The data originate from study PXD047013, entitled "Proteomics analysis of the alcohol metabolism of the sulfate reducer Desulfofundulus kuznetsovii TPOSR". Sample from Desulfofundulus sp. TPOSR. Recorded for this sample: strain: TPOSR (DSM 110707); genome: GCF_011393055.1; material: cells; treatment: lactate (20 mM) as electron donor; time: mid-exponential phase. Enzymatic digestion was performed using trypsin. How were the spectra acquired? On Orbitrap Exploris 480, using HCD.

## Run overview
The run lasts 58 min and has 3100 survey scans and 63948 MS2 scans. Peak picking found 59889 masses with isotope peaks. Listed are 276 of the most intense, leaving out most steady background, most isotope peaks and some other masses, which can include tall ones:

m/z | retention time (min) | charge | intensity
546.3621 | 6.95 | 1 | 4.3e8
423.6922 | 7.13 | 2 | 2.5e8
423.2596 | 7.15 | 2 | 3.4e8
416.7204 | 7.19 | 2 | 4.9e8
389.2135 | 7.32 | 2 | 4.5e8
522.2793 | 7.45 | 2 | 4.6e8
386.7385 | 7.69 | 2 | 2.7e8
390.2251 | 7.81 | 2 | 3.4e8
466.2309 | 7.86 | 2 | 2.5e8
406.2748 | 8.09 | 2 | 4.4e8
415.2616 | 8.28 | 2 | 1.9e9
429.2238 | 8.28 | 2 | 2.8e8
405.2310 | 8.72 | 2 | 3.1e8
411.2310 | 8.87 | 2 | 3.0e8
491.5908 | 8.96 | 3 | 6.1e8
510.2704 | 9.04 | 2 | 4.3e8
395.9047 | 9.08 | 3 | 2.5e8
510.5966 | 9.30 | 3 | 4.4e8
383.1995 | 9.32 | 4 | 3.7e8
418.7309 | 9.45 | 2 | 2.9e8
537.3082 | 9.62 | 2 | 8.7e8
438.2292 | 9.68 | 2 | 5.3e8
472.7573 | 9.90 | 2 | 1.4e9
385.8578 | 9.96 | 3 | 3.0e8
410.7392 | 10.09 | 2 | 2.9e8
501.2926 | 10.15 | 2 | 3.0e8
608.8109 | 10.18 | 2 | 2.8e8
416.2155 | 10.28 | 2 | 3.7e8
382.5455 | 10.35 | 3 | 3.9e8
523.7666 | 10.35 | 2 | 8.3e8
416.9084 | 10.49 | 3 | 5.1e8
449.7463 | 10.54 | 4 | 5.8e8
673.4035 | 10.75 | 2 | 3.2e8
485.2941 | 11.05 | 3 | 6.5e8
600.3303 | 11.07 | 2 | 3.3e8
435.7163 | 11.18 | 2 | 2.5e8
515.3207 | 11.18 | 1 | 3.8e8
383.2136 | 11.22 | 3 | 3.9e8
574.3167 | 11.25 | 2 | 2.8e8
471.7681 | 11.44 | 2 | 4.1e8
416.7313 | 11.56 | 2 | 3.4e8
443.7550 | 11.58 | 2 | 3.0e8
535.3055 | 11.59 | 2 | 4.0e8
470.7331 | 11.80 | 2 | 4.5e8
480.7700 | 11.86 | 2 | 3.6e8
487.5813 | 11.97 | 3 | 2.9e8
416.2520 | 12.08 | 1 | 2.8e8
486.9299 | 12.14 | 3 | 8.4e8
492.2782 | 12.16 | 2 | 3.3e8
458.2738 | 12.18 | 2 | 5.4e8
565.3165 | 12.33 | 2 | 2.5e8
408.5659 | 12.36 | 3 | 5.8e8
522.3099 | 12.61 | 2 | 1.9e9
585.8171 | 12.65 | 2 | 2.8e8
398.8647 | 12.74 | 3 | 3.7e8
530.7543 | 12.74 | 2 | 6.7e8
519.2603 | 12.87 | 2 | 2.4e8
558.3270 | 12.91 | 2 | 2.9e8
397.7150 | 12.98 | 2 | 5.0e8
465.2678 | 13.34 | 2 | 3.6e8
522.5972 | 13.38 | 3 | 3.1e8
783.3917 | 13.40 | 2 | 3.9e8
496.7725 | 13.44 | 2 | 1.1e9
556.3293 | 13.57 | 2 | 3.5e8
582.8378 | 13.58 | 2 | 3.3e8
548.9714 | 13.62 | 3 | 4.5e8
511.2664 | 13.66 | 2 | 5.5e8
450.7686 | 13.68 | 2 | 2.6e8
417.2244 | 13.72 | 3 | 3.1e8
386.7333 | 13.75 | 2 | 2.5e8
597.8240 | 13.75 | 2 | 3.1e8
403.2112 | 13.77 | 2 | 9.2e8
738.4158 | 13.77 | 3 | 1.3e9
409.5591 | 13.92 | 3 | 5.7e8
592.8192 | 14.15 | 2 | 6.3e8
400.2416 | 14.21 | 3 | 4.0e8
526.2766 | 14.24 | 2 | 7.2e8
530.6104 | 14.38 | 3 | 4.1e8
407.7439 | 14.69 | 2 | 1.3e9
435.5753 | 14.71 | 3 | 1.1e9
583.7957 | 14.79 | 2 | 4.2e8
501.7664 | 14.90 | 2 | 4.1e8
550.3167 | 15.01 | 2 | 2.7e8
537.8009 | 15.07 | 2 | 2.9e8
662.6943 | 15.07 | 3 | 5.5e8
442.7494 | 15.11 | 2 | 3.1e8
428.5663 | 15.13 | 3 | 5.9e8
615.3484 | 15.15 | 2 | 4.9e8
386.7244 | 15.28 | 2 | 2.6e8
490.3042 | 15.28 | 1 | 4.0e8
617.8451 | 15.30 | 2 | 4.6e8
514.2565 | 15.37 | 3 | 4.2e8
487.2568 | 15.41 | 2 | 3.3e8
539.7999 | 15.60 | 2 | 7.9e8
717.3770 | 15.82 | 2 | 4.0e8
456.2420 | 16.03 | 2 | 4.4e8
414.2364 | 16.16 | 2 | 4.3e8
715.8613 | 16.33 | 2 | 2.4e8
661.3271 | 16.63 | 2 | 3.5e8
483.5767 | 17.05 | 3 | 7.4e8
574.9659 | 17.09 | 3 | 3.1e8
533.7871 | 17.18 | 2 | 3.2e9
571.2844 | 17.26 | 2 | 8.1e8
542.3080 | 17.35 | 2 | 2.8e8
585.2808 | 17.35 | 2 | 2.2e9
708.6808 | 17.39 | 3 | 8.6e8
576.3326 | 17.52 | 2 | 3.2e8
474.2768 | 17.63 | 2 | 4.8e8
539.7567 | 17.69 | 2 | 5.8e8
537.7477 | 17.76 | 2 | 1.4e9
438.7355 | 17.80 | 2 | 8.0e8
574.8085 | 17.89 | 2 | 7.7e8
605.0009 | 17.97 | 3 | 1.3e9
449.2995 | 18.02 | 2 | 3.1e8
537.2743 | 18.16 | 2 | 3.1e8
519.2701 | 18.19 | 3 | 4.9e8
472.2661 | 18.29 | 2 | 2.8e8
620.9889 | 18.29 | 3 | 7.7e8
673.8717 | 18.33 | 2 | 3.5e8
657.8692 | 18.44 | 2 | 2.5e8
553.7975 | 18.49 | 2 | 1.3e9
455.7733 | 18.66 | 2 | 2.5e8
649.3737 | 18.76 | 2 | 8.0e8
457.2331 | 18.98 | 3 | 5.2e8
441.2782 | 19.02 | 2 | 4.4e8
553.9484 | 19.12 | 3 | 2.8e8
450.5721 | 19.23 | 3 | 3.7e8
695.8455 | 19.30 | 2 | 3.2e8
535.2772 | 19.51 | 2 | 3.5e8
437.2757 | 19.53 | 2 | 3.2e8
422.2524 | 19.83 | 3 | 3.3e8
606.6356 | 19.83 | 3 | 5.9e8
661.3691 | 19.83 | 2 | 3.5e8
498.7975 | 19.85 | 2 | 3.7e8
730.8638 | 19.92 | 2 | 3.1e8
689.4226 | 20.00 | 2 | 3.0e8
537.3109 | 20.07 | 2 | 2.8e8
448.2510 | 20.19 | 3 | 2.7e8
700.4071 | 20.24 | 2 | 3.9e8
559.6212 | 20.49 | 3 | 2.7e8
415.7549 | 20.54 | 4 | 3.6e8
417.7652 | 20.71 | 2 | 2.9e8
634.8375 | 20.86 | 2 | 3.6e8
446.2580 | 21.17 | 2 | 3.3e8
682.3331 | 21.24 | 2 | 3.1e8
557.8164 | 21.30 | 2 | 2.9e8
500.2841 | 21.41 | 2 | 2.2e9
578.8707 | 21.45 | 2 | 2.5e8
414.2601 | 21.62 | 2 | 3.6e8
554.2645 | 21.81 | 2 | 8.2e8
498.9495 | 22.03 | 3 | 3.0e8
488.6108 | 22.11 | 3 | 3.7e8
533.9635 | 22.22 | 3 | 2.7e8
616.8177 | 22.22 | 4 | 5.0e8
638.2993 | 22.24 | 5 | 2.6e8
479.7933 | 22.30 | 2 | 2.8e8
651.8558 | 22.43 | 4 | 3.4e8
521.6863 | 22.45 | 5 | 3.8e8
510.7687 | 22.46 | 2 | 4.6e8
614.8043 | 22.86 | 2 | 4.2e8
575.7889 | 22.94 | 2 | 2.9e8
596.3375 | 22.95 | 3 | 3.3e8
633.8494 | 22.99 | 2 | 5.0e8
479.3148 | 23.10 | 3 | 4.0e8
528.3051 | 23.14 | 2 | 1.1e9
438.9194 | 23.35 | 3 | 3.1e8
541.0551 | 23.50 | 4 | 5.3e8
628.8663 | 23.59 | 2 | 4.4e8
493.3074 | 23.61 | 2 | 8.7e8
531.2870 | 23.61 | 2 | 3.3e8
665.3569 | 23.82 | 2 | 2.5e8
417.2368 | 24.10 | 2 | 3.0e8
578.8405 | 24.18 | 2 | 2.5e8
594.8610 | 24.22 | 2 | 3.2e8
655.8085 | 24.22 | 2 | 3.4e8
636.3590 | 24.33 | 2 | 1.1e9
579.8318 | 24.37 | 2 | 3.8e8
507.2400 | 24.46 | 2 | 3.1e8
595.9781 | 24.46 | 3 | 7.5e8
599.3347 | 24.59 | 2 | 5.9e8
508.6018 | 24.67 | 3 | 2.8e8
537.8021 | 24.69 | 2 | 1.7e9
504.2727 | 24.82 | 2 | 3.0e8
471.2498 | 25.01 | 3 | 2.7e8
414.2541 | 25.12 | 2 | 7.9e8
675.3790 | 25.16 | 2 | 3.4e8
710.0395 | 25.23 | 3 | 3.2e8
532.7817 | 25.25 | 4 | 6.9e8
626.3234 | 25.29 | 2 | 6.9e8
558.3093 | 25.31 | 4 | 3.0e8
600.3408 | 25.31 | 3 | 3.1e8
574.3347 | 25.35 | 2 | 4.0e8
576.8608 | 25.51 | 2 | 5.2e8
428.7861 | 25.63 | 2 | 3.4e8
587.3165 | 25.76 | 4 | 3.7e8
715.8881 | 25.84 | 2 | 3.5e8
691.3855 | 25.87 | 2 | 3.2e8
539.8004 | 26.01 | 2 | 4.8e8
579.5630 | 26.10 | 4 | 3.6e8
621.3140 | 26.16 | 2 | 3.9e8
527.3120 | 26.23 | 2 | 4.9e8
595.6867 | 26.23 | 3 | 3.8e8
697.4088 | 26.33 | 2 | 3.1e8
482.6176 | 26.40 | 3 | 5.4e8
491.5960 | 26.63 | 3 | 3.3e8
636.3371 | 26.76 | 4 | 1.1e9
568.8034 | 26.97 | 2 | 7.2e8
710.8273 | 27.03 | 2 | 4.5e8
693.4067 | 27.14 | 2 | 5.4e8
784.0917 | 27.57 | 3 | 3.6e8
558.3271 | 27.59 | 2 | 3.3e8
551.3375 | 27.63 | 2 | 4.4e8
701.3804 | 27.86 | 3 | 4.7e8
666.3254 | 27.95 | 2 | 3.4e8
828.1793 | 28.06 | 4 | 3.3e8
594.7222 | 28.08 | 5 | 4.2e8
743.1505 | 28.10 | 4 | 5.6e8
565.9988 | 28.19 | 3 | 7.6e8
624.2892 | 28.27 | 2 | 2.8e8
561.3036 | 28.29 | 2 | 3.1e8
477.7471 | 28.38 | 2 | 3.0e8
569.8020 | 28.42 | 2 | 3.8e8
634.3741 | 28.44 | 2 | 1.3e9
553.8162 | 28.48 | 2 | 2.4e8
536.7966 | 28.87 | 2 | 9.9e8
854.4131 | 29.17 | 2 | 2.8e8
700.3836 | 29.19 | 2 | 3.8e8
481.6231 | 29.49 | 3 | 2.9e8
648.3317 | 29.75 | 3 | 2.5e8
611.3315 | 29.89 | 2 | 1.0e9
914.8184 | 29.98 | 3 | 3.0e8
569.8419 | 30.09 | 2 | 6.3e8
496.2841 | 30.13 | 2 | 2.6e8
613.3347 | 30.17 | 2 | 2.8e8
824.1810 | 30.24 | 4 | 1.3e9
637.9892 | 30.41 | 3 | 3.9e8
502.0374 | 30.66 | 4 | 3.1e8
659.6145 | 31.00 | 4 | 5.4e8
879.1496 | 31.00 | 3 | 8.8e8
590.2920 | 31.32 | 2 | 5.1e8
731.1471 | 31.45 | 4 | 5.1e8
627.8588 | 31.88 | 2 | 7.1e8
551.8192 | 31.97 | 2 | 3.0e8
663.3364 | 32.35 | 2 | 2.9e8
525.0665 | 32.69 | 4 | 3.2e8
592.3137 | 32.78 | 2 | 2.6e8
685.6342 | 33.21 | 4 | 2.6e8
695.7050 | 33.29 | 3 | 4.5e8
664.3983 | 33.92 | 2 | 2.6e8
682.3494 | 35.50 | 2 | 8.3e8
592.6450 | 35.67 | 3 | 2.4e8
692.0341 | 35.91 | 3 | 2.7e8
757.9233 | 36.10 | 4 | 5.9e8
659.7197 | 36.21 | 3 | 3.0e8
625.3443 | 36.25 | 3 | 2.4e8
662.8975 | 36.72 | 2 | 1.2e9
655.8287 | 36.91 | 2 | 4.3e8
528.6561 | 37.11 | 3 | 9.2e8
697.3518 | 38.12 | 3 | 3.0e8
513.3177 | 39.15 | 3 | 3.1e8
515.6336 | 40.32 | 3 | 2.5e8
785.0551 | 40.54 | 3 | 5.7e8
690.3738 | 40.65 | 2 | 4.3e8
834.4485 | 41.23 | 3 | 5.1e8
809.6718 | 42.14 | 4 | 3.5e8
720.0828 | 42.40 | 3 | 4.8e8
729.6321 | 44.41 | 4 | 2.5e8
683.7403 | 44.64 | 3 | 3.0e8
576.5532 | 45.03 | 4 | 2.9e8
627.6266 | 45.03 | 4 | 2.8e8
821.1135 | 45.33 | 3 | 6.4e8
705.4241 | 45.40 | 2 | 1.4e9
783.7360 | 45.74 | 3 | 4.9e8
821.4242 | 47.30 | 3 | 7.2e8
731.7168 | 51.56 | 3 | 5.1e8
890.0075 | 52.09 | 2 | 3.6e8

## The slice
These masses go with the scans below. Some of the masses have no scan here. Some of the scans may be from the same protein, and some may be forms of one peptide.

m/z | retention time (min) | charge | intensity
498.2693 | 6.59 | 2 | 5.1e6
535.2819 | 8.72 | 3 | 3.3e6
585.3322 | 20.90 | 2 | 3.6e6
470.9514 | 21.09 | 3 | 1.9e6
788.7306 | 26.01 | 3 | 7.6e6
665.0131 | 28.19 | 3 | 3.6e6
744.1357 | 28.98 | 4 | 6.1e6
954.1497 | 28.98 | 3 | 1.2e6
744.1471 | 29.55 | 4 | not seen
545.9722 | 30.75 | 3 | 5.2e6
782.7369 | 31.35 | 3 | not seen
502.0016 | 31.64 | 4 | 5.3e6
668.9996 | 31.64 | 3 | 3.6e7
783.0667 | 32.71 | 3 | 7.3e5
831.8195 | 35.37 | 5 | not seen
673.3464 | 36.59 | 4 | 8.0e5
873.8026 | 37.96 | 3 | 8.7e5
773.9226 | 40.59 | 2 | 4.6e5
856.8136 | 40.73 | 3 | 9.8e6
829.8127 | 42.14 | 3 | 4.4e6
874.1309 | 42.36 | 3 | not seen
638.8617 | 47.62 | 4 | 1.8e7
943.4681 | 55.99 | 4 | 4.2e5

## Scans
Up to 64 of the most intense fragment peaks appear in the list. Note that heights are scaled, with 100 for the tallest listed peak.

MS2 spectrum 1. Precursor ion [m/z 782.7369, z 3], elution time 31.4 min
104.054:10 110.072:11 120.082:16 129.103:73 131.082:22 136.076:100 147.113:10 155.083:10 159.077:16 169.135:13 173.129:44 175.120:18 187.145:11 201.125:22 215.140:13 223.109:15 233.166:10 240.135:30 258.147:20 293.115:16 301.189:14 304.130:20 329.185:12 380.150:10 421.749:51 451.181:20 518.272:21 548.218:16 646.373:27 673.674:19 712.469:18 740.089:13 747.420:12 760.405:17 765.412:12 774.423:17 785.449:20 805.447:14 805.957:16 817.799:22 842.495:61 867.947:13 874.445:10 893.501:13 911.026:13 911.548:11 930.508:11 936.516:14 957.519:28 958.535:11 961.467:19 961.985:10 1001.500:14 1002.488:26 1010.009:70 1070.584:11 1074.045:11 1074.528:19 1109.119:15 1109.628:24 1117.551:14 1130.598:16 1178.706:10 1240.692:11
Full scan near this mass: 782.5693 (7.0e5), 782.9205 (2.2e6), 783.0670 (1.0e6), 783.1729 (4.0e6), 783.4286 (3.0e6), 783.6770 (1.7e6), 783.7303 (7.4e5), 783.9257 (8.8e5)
Proposed sequence: ISGAPGMFDVQIKQNGNLATER
Match confidence: very likely
What each peak is:
173.129	a2
240.135	b3-H2O
201.125	b2
258.147	b3
175.120	y1
760.405	y7
1130.598	y10
120.082	imm(F)
301.189	a4
329.185	b4
874.445	y8
104.054	imm(M)

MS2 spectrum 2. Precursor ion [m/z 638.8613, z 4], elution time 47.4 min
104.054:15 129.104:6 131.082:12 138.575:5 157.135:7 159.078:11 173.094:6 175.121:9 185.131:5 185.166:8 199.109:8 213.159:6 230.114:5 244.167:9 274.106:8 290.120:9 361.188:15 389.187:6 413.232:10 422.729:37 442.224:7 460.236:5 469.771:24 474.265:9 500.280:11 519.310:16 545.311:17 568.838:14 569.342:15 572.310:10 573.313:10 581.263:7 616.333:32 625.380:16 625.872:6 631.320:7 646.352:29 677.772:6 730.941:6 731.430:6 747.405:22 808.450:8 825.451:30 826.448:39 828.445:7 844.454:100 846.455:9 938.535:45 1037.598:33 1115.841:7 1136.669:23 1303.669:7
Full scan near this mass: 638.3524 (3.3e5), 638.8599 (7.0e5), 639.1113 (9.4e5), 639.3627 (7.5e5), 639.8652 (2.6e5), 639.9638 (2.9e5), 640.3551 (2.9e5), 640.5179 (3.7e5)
Proposed sequence: none found

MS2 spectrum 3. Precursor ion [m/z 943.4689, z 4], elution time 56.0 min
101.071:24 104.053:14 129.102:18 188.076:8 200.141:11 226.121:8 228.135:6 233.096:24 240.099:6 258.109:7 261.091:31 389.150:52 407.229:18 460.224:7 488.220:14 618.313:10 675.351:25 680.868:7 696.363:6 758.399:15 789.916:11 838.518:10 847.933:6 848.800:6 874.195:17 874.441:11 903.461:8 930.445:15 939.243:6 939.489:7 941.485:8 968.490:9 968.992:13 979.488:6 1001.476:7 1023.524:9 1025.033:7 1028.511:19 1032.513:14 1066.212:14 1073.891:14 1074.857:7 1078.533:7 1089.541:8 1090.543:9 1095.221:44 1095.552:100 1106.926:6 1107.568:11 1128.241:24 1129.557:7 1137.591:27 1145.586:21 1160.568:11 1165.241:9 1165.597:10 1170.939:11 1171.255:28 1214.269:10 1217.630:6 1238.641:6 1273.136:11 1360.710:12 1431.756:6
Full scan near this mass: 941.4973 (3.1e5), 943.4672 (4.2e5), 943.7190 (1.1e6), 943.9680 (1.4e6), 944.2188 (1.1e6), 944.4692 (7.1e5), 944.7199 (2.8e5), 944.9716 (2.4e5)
Proposed sequence: MEQVSIM(ox)DYDRIPQ(deam)IIAEFAEKLEEVGPNPYK as its M+1 isotope
Match confidence: toss-up
Other candidates: MEQVSIM(ox)DYDRIPQIIAEFAEKLEEVGPNPYK as its M+2 isotope, long shot
The 1 Da shift has two readings: isotope or deamidation.
What each peak is, taking the likeliest candidate:
389.150	b3
261.091	b2
675.351	y6
233.096	a2
101.071	imm(Q)
1145.586	y10
407.229	y3
129.102	y1-H2O
758.399	y20 3+
488.220	b4
1032.513	y9
104.053	imm(M)
903.461	y8
460.224	a4

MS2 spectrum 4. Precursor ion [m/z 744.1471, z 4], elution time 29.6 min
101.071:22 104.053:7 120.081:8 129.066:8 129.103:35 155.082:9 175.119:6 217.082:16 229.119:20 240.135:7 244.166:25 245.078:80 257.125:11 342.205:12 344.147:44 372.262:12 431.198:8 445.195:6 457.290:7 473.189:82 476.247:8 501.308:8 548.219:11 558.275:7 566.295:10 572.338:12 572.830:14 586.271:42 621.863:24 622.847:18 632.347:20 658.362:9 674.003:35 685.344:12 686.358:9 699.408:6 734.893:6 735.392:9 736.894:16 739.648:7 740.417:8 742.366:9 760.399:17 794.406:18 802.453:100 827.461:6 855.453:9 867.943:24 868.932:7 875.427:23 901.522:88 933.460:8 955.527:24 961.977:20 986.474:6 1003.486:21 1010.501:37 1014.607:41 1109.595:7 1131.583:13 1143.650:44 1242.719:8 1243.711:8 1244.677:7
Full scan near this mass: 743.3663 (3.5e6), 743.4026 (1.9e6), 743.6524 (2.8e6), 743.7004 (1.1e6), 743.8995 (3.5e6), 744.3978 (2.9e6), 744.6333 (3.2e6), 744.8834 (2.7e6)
Proposed sequence: GAQIEKISGAPGMFDVQIKQN(deam)GNLATER
Match confidence: very likely
What each peak is:
955.527	b10
875.427	y8
101.071	a2
1003.486	y9
760.399	y7
1131.583	y10
685.344	b14-H2O 2+
257.125	b3
566.295	y10 2+
686.358	y6-NH3
120.081	imm(F)
476.247	y4
129.066	b2
104.053	imm(M)
1244.677	y11
1109.595	b12
827.461	b8
175.119	y1

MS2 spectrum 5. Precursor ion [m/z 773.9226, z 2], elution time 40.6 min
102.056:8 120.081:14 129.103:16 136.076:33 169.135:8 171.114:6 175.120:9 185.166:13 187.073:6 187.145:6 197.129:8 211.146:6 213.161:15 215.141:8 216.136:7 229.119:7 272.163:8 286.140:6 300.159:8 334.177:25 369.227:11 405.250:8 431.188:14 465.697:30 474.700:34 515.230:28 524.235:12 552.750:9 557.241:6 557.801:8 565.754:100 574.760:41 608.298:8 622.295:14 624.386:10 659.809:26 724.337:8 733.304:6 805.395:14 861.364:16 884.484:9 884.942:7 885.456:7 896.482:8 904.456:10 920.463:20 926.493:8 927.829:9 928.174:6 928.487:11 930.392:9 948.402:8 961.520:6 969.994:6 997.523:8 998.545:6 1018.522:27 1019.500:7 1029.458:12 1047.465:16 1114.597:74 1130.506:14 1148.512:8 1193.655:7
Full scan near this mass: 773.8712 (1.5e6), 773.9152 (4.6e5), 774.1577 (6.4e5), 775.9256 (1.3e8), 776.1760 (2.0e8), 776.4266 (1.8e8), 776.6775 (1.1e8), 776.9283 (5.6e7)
Proposed sequence: LGYVPLVAMEEVAR
Match confidence: very likely
What each peak is:
1114.597	y10
136.076	imm(Y)
334.177	b3
805.395	y7
904.456	y8
175.120	y1
557.801	y10 2+
102.056	imm(E)
171.114	b2
Likely interfering peptide: EGEDIAAVIVEPVAGNMGVVPPR [z=3] - b2 187.073, y3 369.227, y6 624.386, y9 926.493, b10 997.523, y12 1193.655

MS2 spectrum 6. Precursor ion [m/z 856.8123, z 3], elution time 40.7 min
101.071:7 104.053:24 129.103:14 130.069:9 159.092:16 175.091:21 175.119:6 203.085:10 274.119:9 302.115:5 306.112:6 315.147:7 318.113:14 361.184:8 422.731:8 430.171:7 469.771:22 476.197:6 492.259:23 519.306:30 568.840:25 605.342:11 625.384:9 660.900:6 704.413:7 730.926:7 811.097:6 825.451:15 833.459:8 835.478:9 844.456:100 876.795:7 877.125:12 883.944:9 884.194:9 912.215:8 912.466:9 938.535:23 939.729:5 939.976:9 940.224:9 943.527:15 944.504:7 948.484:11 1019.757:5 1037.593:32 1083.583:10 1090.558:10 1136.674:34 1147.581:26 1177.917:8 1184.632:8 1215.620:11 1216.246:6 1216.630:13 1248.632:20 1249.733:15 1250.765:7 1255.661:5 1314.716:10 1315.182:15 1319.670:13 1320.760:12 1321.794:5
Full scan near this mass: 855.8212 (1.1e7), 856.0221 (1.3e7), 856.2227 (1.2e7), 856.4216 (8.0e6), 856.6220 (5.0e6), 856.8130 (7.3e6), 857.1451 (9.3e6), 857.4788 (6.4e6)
Proposed sequence: no peptide assigned

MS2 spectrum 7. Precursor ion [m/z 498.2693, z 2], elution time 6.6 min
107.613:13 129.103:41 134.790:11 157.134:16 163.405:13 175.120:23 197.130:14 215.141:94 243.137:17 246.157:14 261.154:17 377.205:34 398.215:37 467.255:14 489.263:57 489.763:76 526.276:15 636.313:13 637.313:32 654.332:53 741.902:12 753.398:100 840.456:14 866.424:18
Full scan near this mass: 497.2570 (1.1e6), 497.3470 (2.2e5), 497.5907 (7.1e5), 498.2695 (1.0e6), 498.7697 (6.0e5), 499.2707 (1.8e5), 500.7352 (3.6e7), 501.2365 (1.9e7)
Proposed sequence: EIVQQHGGK
Match confidence: near certain
What each peak is:
753.398	y7
215.141	a2
489.763	p-NH3 2+
489.263	p-H2O 2+
654.332	y6
129.103	y1-H2O
398.215	y4
377.205	y7 2+
637.313	y6-NH3
261.154	y3
243.137	b2
526.276	y5

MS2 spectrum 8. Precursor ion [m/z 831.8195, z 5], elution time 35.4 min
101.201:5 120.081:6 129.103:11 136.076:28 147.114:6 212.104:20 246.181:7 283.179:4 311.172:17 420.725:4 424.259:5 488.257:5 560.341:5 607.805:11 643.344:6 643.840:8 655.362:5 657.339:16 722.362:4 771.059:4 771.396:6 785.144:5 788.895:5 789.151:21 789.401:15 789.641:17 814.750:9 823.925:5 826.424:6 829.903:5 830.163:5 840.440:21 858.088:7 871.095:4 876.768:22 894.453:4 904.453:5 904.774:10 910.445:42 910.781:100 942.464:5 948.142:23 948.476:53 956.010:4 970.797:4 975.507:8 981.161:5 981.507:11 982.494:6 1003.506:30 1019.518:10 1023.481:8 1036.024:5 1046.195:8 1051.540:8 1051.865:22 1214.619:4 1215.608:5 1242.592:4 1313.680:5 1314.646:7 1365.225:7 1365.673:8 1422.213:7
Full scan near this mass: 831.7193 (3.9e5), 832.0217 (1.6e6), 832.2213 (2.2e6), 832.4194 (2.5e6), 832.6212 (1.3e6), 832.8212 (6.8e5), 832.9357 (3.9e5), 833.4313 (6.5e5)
Proposed sequence: LSHLGFGQYPNVITGEMFEEMAARGEFKRPSDGKEVK
Match confidence: very likely
What each peak is:
910.781	y24 3+ isotope
948.476	y25 3+ isotope
910.445	y24 3+
1003.506	b9
136.076	imm(Y)
948.142	y25 3+
876.768	y23 3+
1051.865	y28 3+ isotope
840.440	b8
311.172	int PNV
657.339	b12 2+
607.805	b11 2+
129.103	y1-H2O
814.750	y21 3+
1051.540	y28 3+
975.507	a9
1314.646	y23 2+
246.181	y2
771.396	y20 3+ isotope
147.114	y1
120.081	imm(F)
981.161	y26 3+
655.362	b6
1313.680	b12
560.341	y5
424.259	int PNVI
1214.619	b11
771.059	y20 3+
420.725	b8 2+

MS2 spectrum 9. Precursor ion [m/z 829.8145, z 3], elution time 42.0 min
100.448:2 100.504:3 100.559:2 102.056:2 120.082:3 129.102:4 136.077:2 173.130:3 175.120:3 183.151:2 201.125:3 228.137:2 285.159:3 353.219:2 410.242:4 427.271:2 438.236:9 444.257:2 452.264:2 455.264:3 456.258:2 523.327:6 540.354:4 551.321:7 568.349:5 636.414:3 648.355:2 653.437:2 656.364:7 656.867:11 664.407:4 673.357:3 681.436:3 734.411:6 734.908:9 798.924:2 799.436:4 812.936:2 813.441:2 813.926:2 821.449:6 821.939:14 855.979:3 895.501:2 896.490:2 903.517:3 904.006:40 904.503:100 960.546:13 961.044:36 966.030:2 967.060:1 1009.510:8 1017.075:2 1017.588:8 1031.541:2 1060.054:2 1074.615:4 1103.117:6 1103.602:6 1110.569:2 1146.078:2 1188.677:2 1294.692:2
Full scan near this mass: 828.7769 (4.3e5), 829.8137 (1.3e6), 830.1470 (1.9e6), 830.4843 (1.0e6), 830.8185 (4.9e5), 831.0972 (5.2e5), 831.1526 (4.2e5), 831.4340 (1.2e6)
Proposed sequence: LGLGNILPIEGVPPVDRPLAAYGR
Match confidence: very likely
What each peak is:
904.006	y17 2+
960.546	y18 2+
438.236	b5-NH3
734.908	y14 2+ isotope
551.321	b6-NH3
656.364	y12 2+
734.411	y14 2+
568.349	b6
664.407	b7-NH3
540.354	a6
455.264	b5
903.517	y8
175.120	y1
681.436	b7
285.159	int LGN
798.924	y15 2+
228.137	int GLG
452.264	y8 2+
895.501	y17-NH3 2+
1294.692	y12-NH3
1017.075	y19 2+
653.437	a7
353.219	int PLAA
136.077	imm(Y)
102.056	imm(E)
427.271	a5
967.060	b19-H2O 2+

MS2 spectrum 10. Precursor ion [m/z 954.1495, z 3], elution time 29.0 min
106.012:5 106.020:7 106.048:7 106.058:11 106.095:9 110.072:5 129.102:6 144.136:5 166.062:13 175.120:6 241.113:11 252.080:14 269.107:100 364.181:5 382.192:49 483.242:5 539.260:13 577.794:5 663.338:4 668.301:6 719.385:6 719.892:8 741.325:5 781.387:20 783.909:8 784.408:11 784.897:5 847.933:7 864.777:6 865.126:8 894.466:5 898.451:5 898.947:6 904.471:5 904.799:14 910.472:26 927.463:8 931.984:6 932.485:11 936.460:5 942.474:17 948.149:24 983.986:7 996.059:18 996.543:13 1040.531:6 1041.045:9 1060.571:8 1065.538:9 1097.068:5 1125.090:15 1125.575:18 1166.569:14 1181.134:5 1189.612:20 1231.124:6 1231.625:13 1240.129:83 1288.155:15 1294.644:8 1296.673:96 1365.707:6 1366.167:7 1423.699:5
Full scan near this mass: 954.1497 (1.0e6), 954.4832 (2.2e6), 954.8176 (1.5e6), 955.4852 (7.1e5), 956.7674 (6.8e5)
Proposed sequence: MHLTEEEKRVALEQTGNILENYSR
Match confidence: near certain
What each peak is:
269.107	b2
1296.673	y22 2+
1240.129	y21 2+
382.192	b3
910.472	y23 3+
948.149	p-H2O 3+
781.387	y6
1189.612	y20 2+
1125.090	y19 2+
1288.155	y22-NH3 2+
1166.569	y10
539.260	y4
1231.625	y21-NH3 2+
241.113	a2
932.485	y16 2+ isotope
784.408	b13 2+ isotope
1065.538	y9
783.909	b13 2+
1060.571	y18 2+
1294.644	y11
719.892	b12 2+ isotope
847.933	b14 2+
983.986	b17 2+
931.984	y16 2+
1231.124	y21-H2O 2+
1040.531	b18 2+
668.301	y5
898.947	b15 2+ isotope
175.120	y1
719.385	b12 2+
1423.699	y12
483.242	b4
110.072	imm(H)
894.466	y7
364.181	b3-H2O
1097.068	b19 2+
577.794	b9 2+
741.325	b6
898.451	b15 2+

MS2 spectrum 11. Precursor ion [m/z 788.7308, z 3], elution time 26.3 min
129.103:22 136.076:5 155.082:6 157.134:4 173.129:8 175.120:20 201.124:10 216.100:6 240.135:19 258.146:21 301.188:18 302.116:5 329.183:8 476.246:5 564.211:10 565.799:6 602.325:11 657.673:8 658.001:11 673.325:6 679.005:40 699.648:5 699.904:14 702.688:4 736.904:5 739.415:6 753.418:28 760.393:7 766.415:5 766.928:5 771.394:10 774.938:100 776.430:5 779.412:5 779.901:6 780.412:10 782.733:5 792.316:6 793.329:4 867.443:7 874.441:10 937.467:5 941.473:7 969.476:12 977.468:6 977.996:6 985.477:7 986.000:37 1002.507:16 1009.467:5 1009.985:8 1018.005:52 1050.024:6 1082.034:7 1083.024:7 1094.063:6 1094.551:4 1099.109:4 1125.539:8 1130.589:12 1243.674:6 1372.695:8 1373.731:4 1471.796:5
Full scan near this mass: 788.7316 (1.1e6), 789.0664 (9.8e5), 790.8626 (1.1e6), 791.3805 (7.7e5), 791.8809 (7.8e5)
Proposed sequence: ISGAPGM(ox)FDVQ(deam)IKQNGNLATER as its M+1 isotope
Match confidence: very likely
What each peak is:
1018.005	y18 2+
986.000	y18-CH4SO 2+
258.146	b3
175.120	y1
240.135	b3-H2O
301.188	a4
1002.507	y9
1130.589	y10
969.476	y17 2+
874.441	y8
201.124	b2
564.211	int PGM(ox)FD
1125.539	y21 2+
173.129	a2
329.183	b4
1082.034	y20 2+
867.443	y15 2+
760.393	y7
985.477	y9-NH3
1243.674	y11
216.100	int SGA
565.799	y10 2+
476.246	y4
1471.796	y13
782.733	p-NH3 3+
302.116	int PGM(ox)

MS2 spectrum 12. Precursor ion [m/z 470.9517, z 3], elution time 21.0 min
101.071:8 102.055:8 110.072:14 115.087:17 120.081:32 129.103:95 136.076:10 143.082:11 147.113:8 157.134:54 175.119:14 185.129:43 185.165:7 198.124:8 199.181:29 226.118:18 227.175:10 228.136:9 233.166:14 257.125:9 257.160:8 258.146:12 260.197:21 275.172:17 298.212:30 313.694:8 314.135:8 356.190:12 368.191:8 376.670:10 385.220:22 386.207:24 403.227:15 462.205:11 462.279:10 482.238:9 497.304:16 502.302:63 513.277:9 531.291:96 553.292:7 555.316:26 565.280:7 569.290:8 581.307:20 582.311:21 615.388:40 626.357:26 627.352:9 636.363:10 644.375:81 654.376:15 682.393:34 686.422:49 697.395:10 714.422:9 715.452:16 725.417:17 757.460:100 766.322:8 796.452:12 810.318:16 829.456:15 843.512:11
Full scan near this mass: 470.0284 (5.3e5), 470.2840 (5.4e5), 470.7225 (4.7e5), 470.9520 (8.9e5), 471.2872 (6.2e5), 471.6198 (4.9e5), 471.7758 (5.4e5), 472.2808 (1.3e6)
Proposed sequence: LKSPEVAALVQQK
Match confidence: near certain
What each peak is:
757.460	y7
129.103	y1-H2O
502.302	y4
686.422	y6
615.388	y5
555.316	b5
386.207	y3-NH3
385.220	y3-H2O
275.172	y2
725.417	b7
654.376	b6
403.227	y3
796.452	b8
258.146	y2-NH3
636.363	b6-H2O
314.135	int SPE
101.071	imm(Q)
102.055	imm(E)
147.113	y1
257.160	y2-H2O

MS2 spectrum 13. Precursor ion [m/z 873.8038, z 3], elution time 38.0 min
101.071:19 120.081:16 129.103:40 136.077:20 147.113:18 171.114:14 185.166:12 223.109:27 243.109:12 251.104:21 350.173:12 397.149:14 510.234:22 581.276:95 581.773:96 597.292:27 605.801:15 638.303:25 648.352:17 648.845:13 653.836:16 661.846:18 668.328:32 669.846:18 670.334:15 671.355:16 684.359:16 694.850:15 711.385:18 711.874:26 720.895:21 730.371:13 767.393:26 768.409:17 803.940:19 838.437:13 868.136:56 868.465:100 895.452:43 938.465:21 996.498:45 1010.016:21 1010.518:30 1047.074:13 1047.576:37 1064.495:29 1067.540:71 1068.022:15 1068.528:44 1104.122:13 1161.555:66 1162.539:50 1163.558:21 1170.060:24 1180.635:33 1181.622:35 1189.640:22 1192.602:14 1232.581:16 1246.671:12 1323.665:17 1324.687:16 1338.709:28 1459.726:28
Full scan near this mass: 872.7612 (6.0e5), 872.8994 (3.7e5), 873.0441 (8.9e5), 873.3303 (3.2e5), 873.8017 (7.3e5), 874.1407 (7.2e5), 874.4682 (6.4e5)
Proposed sequence: QNGNLATERVGSIVLATGAVAYDATK
Match confidence: very likely
What each peak is:
868.465	p-NH3 3+ isotope
581.276	b6-NH3
1067.540	y11
868.136	p-NH3 3+
996.498	y10
895.452	y9
129.103	y1-H2O
1180.635	y12
668.328	y6
597.292	y5
711.874	b14-NH3 2+
767.393	y7
510.234	b5-NH3
136.077	imm(Y)
101.071	a1
803.940	b16-NH3 2+
711.385	b14-H2O 2+
661.846	b13-H2O 2+
147.113	y1
1323.665	b13-NH3
768.409	b15-NH3 2+
605.801	b12-NH3 2+
397.149	b4-NH3
838.437	y8
1047.074	y21 2+
243.109	b2

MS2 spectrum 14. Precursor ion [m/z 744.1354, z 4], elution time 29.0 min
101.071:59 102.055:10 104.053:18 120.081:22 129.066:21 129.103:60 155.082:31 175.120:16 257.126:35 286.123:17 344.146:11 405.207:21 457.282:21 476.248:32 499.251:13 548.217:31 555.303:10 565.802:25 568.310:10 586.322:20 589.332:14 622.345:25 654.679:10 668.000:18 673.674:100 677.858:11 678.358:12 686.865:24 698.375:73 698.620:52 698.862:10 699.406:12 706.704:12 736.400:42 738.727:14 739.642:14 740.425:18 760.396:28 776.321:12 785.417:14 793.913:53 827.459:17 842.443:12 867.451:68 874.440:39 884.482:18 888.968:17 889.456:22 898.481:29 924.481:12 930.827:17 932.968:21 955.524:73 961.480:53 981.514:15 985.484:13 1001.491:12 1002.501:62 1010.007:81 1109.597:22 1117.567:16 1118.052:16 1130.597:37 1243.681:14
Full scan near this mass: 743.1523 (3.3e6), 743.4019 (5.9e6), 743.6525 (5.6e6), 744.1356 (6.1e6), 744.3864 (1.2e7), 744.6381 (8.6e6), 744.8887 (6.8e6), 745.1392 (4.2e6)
Same precursor as scan 4. A modification may sit on another residue here, which would move the fragments between the two sites. Recurring here: scan 4's b2, b3, b8, b10, b12, y1, y4 and y7.
Proposed sequence: GAQIEKISGAPGMFDVQ(deam)IKQNGNLATER
Match confidence: near certain
What each peak is:
673.674	y18 3+
1010.007	y18 2+
955.524	b10
867.451	y15 2+
1002.501	y9
101.071	a2
793.913	y14 2+
961.480	y17 2+
736.400	y13 2+
874.440	y8
1130.597	y10
257.126	b3
476.248	y4
155.082	int PG
548.217	int PGMFD
760.396	y7
622.345	y11 2+
565.802	y10 2+
686.865	y12 2+
120.081	imm(F)
1109.597	b12
129.066	b2
932.968	y16 2+
405.207	y3
104.053	imm(M)
884.482	b9
286.123	int PGM
827.459	b8
175.120	y1
589.332	y5
1243.681	y11
499.251	b5
678.358	y12-NH3 2+
1001.491	y18-NH3 2+
677.858	y12-H2O 2+
344.146	int DVQ(deam)
555.303	b12 2+
102.055	imm(E)

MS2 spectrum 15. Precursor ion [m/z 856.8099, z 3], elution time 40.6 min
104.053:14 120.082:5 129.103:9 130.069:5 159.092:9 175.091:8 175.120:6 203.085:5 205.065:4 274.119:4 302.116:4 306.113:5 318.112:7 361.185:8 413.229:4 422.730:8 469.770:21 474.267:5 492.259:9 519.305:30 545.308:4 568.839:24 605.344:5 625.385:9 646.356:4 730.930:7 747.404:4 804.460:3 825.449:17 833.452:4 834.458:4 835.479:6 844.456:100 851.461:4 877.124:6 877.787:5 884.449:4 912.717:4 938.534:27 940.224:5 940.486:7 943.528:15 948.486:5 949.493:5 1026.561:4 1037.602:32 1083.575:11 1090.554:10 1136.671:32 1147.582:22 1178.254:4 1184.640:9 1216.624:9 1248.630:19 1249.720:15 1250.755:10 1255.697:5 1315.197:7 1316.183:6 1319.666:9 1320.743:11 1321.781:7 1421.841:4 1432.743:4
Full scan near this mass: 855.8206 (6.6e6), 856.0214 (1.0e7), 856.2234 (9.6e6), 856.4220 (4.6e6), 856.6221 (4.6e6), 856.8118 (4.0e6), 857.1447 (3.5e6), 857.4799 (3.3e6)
Proposed sequence: IRTEPVD(me)LVVLATGM(ox)VPTTAIGER
Match confidence: toss-up
Other candidates: IR(me)TEPVDLVVLATGM(ox)VPTTAIGER, long shot; IRTE(me)PVDLVVLATGM(ox)VPTTAIGER, long shot
Too few site-determining ions to place the modification firmly.
What each peak is, taking the likeliest candidate:
844.456	y8
1136.671	b10
1037.602	b9
519.305	b9 2+
938.534	b8
568.839	b10 2+
1147.582	y11
469.770	b8 2+
1248.630	y12
825.449	b7
943.528	y9
104.053	imm(M)
1090.554	y10
1319.666	y13
625.385	b11 2+
422.730	y8 2+
361.185	y3
730.930	b14-H2O 2+
175.120	y1
835.479	p-CH4SO 3+
474.267	y4
306.113	int TGM(ox)
747.404	y7
1026.561	y20-NH3 2+
646.356	y6
545.308	y5
1432.743	y14
413.229	b7 2+
205.065	int GM(ox)
1421.841	b13

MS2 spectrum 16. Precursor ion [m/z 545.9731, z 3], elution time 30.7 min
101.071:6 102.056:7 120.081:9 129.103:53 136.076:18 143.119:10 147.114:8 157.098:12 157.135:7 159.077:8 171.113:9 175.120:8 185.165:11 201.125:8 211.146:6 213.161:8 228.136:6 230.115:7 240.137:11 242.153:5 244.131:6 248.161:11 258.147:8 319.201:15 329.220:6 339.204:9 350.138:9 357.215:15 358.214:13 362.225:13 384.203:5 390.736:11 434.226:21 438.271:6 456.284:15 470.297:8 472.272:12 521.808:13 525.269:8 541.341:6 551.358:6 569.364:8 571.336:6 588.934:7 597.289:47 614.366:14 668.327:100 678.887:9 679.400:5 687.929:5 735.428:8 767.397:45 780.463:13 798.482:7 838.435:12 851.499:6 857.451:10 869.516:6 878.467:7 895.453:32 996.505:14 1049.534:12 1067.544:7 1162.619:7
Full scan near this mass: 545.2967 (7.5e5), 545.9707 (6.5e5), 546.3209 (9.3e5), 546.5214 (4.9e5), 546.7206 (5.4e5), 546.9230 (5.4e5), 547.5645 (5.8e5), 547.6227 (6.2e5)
Against scan 13, this peptide measures about 983.49 Da lighter. The peaks in common include scan 13's y1, y5, y6, y7, y8, y9, y10 and y11.
Proposed sequence: VGSIVLATGAVAYDATK
Match confidence: near certain
What each peak is:
668.327	y6
129.103	a2
597.289	y5
767.397	y7
895.453	y9
434.226	y4
136.076	imm(Y)
357.215	b4
319.201	y3
456.284	b5
996.505	y10
780.463	b9-H2O
1049.534	y11-H2O
838.435	y8
157.098	b2
248.161	y2
185.165	int IV-CO
240.137	int GSI-H2O
143.119	int AV-CO
350.138	int AYD
171.113	int AV
339.204	b4-H2O
213.161	int IV
569.364	b6
159.077	int TG
525.269	y11-H2O 2+
147.114	y1
258.147	int GSI
201.125	int SI
798.482	b9
1067.544	y11
1162.619	y12-H2O
230.115	int ATG
329.220	a4
851.499	b10-H2O
244.131	b3
438.271	b5-H2O
869.516	b10
228.136	int GAV
551.358	b6-H2O
384.203	y7 2+
242.153	int AVA

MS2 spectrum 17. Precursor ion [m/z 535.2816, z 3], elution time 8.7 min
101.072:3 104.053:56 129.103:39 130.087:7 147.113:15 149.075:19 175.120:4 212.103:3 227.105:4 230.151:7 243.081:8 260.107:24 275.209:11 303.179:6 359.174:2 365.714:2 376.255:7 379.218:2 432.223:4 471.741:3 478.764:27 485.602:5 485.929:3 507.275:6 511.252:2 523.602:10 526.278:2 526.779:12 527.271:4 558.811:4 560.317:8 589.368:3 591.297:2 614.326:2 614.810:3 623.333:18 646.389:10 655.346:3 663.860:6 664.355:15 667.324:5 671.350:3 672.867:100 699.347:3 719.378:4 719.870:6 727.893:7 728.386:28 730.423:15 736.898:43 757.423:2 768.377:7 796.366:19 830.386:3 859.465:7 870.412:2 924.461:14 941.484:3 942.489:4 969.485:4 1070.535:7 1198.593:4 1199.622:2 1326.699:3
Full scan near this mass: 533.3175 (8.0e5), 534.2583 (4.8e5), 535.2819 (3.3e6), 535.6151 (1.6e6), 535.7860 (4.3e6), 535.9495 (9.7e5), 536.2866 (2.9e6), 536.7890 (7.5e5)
Proposed sequence: MQVERDAQGNVTKK
Match confidence: near certain
What each peak is:
672.867	y12 2+
104.053	imm(M)
736.898	y13 2+
129.103	y1-H2O
728.386	y13-NH3 2+
260.107	b2
623.333	y11 2+
664.355	y12-NH3 2+
147.113	y1
275.209	y2
646.389	y6
243.081	b2-NH3
230.151	int TK
130.087	y1-NH3
727.893	y13-H2O 2+
376.255	y3
663.860	y12-H2O 2+
558.811	y10 2+
101.072	imm(Q)
830.386	b7
589.368	y5
614.326	y11-H2O 2+
379.218	y7-NH3 2+
757.423	y7-NH3
359.174	b3

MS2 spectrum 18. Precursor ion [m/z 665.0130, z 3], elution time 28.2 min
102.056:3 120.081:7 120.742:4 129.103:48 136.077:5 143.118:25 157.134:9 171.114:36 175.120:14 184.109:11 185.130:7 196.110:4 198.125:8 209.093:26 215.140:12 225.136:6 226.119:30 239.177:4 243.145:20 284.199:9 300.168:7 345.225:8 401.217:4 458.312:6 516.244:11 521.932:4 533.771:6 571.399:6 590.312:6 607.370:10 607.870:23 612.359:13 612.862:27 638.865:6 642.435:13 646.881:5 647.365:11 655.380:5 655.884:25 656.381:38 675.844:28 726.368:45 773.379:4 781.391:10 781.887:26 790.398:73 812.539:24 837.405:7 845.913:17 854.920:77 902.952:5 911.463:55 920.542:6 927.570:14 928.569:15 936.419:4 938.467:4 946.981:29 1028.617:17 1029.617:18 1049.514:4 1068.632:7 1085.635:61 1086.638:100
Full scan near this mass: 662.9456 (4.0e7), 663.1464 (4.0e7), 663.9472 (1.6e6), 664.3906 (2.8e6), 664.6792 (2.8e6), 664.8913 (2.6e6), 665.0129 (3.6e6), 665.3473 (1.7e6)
Proposed sequence: VALEQTGNILENYSRER as its M+1 isotope
Match confidence: near certain
What each peak is:
854.920	y14 2+
790.398	y13 2+
911.463	y15 2+
726.368	y12 2+
171.114	b2
946.981	y16 2+
675.844	y11 2+
781.887	y13-NH3 2+
143.118	a2
845.913	y14-H2O 2+
175.120	y1
781.391	y13-H2O 2+
157.134	int AL-CO
284.199	b3
185.130	int AL
533.771	y8 2+
590.312	y9 2+
136.077	imm(Y)
902.952	y15-NH3 2+
1049.514	y8-NH3
938.467	y16-NH3 2+
936.419	y7-NH3
102.056	imm(E)

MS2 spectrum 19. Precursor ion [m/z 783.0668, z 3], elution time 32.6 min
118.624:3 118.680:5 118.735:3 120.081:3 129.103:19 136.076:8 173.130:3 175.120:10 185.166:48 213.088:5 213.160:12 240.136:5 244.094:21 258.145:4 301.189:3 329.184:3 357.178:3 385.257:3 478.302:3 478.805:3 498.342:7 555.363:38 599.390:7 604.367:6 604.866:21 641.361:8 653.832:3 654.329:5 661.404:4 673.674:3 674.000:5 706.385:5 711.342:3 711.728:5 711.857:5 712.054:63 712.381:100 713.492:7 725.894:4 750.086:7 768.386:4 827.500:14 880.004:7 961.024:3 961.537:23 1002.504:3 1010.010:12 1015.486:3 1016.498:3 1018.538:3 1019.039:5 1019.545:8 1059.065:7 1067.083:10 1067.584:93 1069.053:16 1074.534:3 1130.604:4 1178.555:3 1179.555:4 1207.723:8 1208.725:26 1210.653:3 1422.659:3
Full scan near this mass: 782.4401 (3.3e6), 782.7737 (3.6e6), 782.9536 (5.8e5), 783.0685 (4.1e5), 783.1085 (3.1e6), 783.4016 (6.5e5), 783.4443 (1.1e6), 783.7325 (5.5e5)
Proposed sequence: ISGAPGMFDVQ(deam)IKQNGNLATER
Match confidence: toss-up
What each peak is:
1010.010	y18 2+
175.120	y1
240.136	b3-H2O
258.145	b3
1130.604	y10
120.081	imm(F)
173.130	a2
1002.504	y9
329.184	b4
301.189	a4

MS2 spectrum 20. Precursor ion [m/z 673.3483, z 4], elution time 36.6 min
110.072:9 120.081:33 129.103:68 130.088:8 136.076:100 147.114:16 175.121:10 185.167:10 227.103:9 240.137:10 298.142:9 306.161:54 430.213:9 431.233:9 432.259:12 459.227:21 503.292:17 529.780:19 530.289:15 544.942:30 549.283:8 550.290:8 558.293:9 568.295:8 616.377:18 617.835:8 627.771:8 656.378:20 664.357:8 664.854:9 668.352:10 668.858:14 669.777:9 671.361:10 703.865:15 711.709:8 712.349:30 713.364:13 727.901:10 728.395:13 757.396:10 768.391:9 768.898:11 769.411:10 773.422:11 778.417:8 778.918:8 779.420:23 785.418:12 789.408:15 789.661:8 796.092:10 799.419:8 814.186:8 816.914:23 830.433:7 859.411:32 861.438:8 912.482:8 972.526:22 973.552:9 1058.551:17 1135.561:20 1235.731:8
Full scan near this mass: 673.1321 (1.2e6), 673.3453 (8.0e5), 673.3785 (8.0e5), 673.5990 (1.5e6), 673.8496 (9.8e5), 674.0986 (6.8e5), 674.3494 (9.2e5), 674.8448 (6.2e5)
Proposed sequence: (pyro)-QALYVKEKDPEATVYIFYKDMR
Match confidence: near certain
What each peak is:
136.076	imm(Y)
306.161	y2
120.081	imm(F)
859.411	y6
544.942	y13 3+
712.349	y5
816.914	y13 2+
459.227	b4
1135.561	y8
529.780	b9 2+
1058.551	b9
703.865	y11 2+
668.858	p-H2O 4+
768.898	y12 2+ isotope
769.411	b14-H2O 2+
668.352	y10 2+
757.396	b19 3+
175.121	y1
431.233	a4
227.103	int PE
430.213	y6 2+
558.293	b5
298.142	int PEA
768.391	y12 2+
711.709	y17 3+
549.283	y4
568.295	y8 2+
778.918	b14 2+ isotope
778.417	b14 2+

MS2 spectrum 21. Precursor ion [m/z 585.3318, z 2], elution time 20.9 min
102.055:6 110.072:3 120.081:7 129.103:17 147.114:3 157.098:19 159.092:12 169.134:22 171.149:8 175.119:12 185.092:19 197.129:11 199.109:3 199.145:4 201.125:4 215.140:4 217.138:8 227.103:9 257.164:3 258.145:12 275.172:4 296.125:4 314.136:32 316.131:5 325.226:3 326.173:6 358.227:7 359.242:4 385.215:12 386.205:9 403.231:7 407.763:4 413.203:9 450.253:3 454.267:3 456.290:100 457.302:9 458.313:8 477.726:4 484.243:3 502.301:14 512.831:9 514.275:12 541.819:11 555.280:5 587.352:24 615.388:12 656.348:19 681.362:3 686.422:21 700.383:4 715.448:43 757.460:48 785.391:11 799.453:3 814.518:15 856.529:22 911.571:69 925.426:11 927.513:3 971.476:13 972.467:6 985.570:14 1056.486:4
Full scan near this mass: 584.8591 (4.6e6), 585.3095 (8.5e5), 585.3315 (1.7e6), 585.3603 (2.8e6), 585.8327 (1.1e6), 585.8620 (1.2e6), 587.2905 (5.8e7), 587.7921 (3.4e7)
Relative to scan 12, the neutral mass is about 241.18 Da lighter. Shared peaks include that scan's y1, y2, y3, y4, y5, y6 and y7. Shifted by that mass: scan 12's b5 to 314.136 (b3 here), b6 to 413.203 (b4 here), b7 to 484.243 (b5 here), b8 to 555.280 (b6 here).
Proposed sequence: SPEVAALVQQK
Match confidence: near certain
What each peak is:
757.460	y7
314.136	b3
856.529	y8
686.422	y6
185.092	b2
157.098	a2
129.103	y1-H2O
502.301	y4
985.570	y9
258.145	y2-NH3
615.388	y5
541.819	y10 2+
413.203	b4
386.205	y3-NH3
403.231	y3
326.173	int PEV
102.055	imm(E)
555.280	b6
296.125	b3-H2O
275.172	y2
257.164	y2-H2O
147.114	y1
484.243	b5

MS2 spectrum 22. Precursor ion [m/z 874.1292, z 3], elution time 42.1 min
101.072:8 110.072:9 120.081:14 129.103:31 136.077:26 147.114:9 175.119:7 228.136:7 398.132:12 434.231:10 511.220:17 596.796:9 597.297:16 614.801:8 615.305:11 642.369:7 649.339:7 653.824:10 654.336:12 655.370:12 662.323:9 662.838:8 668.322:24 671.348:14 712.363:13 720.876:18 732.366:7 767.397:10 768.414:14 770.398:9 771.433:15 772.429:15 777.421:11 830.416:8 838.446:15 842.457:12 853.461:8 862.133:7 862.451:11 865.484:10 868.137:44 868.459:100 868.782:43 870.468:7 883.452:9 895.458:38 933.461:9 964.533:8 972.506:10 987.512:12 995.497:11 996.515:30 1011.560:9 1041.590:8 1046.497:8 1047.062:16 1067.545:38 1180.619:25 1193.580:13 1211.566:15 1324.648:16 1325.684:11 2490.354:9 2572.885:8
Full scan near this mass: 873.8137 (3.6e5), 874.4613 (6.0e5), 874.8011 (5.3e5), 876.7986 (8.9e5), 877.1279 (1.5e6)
Compared with scan 13, this peptide measures about 0.98 Da heavier. Shared peaks include scan 13's y6, y7, y8, y9, y10, y11, y12 and y21 2+.
Proposed sequence: QN(deam)GNLATERVGSIVLATGAVAYDATK
Match confidence: very likely
Other candidates: QNGN(deam)LATERVGSIVLATGAVAYDATK, long shot
Too few site-determining ions to place the modification firmly.
What each peak is, taking the likeliest candidate:
868.459	p-NH3 3+
868.137	p-H2O 3+
895.458	y9
1067.545	y11
129.103	y1-H2O
996.515	y10
136.077	imm(Y)
1180.619	y12
668.322	y6
720.876	b14 2+
511.220	b5-NH3
1047.062	y21 2+
597.297	y5
1324.648	b13-NH3
838.446	y8
1211.566	b12-NH3
671.348	b13 2+
768.414	b15-H2O 2+
712.363	b14-NH3 2+
398.132	b4-NH3
615.305	b12 2+ isotope
777.421	b15 2+
767.397	y7
434.231	y4
147.114	y1
1011.560	y20 2+
883.452	b18-NH3 2+
662.323	b13-H2O 2+
614.801	b12 2+
101.072	a1
662.838	b13-NH3 2+
228.136	int NL

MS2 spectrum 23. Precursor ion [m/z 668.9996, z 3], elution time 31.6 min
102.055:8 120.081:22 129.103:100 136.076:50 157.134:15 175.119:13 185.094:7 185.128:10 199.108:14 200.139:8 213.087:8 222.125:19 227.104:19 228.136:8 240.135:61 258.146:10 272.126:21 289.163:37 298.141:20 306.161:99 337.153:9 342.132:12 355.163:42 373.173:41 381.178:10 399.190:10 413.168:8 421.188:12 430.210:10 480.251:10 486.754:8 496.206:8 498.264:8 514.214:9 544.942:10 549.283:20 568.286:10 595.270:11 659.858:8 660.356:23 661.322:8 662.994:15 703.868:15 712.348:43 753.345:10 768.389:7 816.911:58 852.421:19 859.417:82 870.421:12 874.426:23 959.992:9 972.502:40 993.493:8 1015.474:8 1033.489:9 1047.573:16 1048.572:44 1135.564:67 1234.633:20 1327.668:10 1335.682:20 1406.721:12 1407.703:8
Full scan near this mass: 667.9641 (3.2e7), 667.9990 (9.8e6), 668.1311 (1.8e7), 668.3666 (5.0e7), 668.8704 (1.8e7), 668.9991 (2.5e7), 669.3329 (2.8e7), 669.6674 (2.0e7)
Relative to scan 20, this peptide measures about 685.39 Da lighter. Recurring here: that scan's y6, y6 2+, y8, y8 2+, y11 2+, y12 2+, y13 2+ and y13 3+. Shifted by that mass: that scan's b9 to 373.173 (b3 here).
Proposed sequence: EKDPEATVYIFYKDMR
Match confidence: near certain
What each peak is:
306.161	y2
859.417	y6
1135.564	y8
240.135	b2-H2O
816.911	y13 2+
136.076	imm(Y)
712.348	y5
355.163	b3-H2O
373.173	b3
972.502	y7
874.426	y14 2+
120.081	imm(F)
549.283	y4
1335.682	y10
298.141	int PEA
1234.633	y9
227.104	b4-NH3 2+
852.421	b8-H2O
703.868	y11 2+
662.994	p-H2O 3+
175.119	y1
342.132	int DPE
870.421	b8
421.188	y3
1406.721	y11
544.942	y13 3+
430.210	y6 2+
753.345	b7-H2O
568.286	y8 2+
399.190	int PEAT
258.146	b2
1033.489	b9
1015.474	b9-H2O
661.322	int PEATVY
486.754	y7 2+
213.087	int DP
102.055	a1
413.168	int DPEA
768.389	y12 2+
185.094	int DP-CO

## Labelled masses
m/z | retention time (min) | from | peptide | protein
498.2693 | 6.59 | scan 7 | EIVQQHGGK | histidine kinase (A0A1M6B1D6)
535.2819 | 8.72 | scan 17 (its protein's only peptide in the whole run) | MQVERDAQGNVTKK | Phosphate-binding protein (A0A1M6BJ22) (rests on one peptide)
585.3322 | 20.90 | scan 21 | SPEVAALVQQK | histidine kinase (A0A1M6B1D6)
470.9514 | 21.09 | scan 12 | LKSPEVAALVQQK | histidine kinase (A0A1M6B1D6)
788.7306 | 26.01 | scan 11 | ISGAPGM(ox)FDVQ(deam)IKQNGNLATER as its M+1 isotope | Putative adenylylsulfate reductase-associated electron transfer protein QmoB (A0A1M6L585)
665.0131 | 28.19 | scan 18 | VALEQTGNILENYSRER as its M+1 isotope | NADH-quinone oxidoreductase subunit E (A0A1M6G3Y3)
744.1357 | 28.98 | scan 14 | GAQIEKISGAPGMFDVQ(deam)IKQNGNLATER | Putative adenylylsulfate reductase-associated electron transfer protein QmoB (A0A1M6L585)
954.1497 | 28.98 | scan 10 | MHLTEEEKRVALEQTGNILENYSR | NADH-quinone oxidoreductase subunit E (A0A1M6G3Y3)
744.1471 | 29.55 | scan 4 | GAQIEKISGAPGMFDVQIKQN(deam)GNLATER | Putative adenylylsulfate reductase-associated electron transfer protein QmoB (A0A1M6L585)
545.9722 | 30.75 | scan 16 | VGSIVLATGAVAYDATK | Putative adenylylsulfate reductase-associated electron transfer protein QmoB (A0A1M6L585)
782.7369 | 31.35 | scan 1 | ISGAPGMFDVQIKQNGNLATER | Putative adenylylsulfate reductase-associated electron transfer protein QmoB (A0A1M6L585)
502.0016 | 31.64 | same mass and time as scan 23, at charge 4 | EKDPEATVYIFYKDMR | Putative adenylylsulfate reductase-associated electron transfer protein QmoB (A0A1M6L585)
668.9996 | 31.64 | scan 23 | EKDPEATVYIFYKDMR | Putative adenylylsulfate reductase-associated electron transfer protein QmoB (A0A1M6L585)
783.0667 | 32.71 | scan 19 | ISGAPGMFDVQ(deam)IKQNGNLATER (only a guess) | Putative adenylylsulfate reductase-associated electron transfer protein QmoB (A0A1M6L585), if the peptide is right
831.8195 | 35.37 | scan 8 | LSHLGFGQYPNVITGEMFEEMAARGEFKRPSDGKEVK | Putative adenylylsulfate reductase-associated electron transfer protein QmoB (A0A1M6L585)
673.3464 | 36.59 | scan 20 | (pyro)-QALYVKEKDPEATVYIFYKDMR | Putative adenylylsulfate reductase-associated electron transfer protein QmoB (A0A1M6L585)
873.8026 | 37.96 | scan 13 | QNGNLATERVGSIVLATGAVAYDATK | Putative adenylylsulfate reductase-associated electron transfer protein QmoB (A0A1M6L585)
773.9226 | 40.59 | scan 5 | LGYVPLVAMEEVAR | NADH-quinone oxidoreductase subunit E (A0A1M6G3Y3)
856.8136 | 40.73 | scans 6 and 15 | IRTEPVD(me)LVVLATGM(ox)VPTTAIGER (site uncertain) | Putative adenylylsulfate reductase-associated electron transfer protein QmoB (A0A1M6L585)
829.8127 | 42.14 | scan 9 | LGLGNILPIEGVPPVDRPLAAYGR | deoB
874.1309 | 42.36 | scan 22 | QN(deam)GNLATERVGSIVLATGAVAYDATK (site uncertain) | Putative adenylylsulfate reductase-associated electron transfer protein QmoB (A0A1M6L585)
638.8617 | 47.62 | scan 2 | no label | -
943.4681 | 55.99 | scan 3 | MEQVSIM(ox)DYDRIPQ(deam)IIAEFAEKLEEVGPNPYK as its M+1 isotope (uncertain) | a variant or close relative of Putative adenylylsulfate reductase-associated electron transfer protein QmoB (A0A1M6L585)

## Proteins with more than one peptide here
- Scans 1, 3, 4, 8, 11, 13, 14, 15, 16, 20, 22 and 23: 9 peptides of Putative adenylylsulfate reductase-associated electron transfer protein QmoB (SAMN02745219_03060, A0A1M6L585, Desulfofundulus thermosubterraneus) or of its close relatives. Scan 19 may belong here too.
- Scans 5, 10 and 18: 3 peptides of NADH-quinone oxidoreductase subunit E (SAMN02745219_01616, A0A1M6G3Y3, Desulfofundulus thermosubterraneus). These scans cover residues 1-26 and 40-53 of its 176 residues.
- Scans 7, 12 and 21: 3 peptides of histidine kinase (SAMN02745219_00273, A0A1M6B1D6, Desulfofundulus thermosubterraneus). These scans cover residues 135-147 and 252-260 of its 281 residues.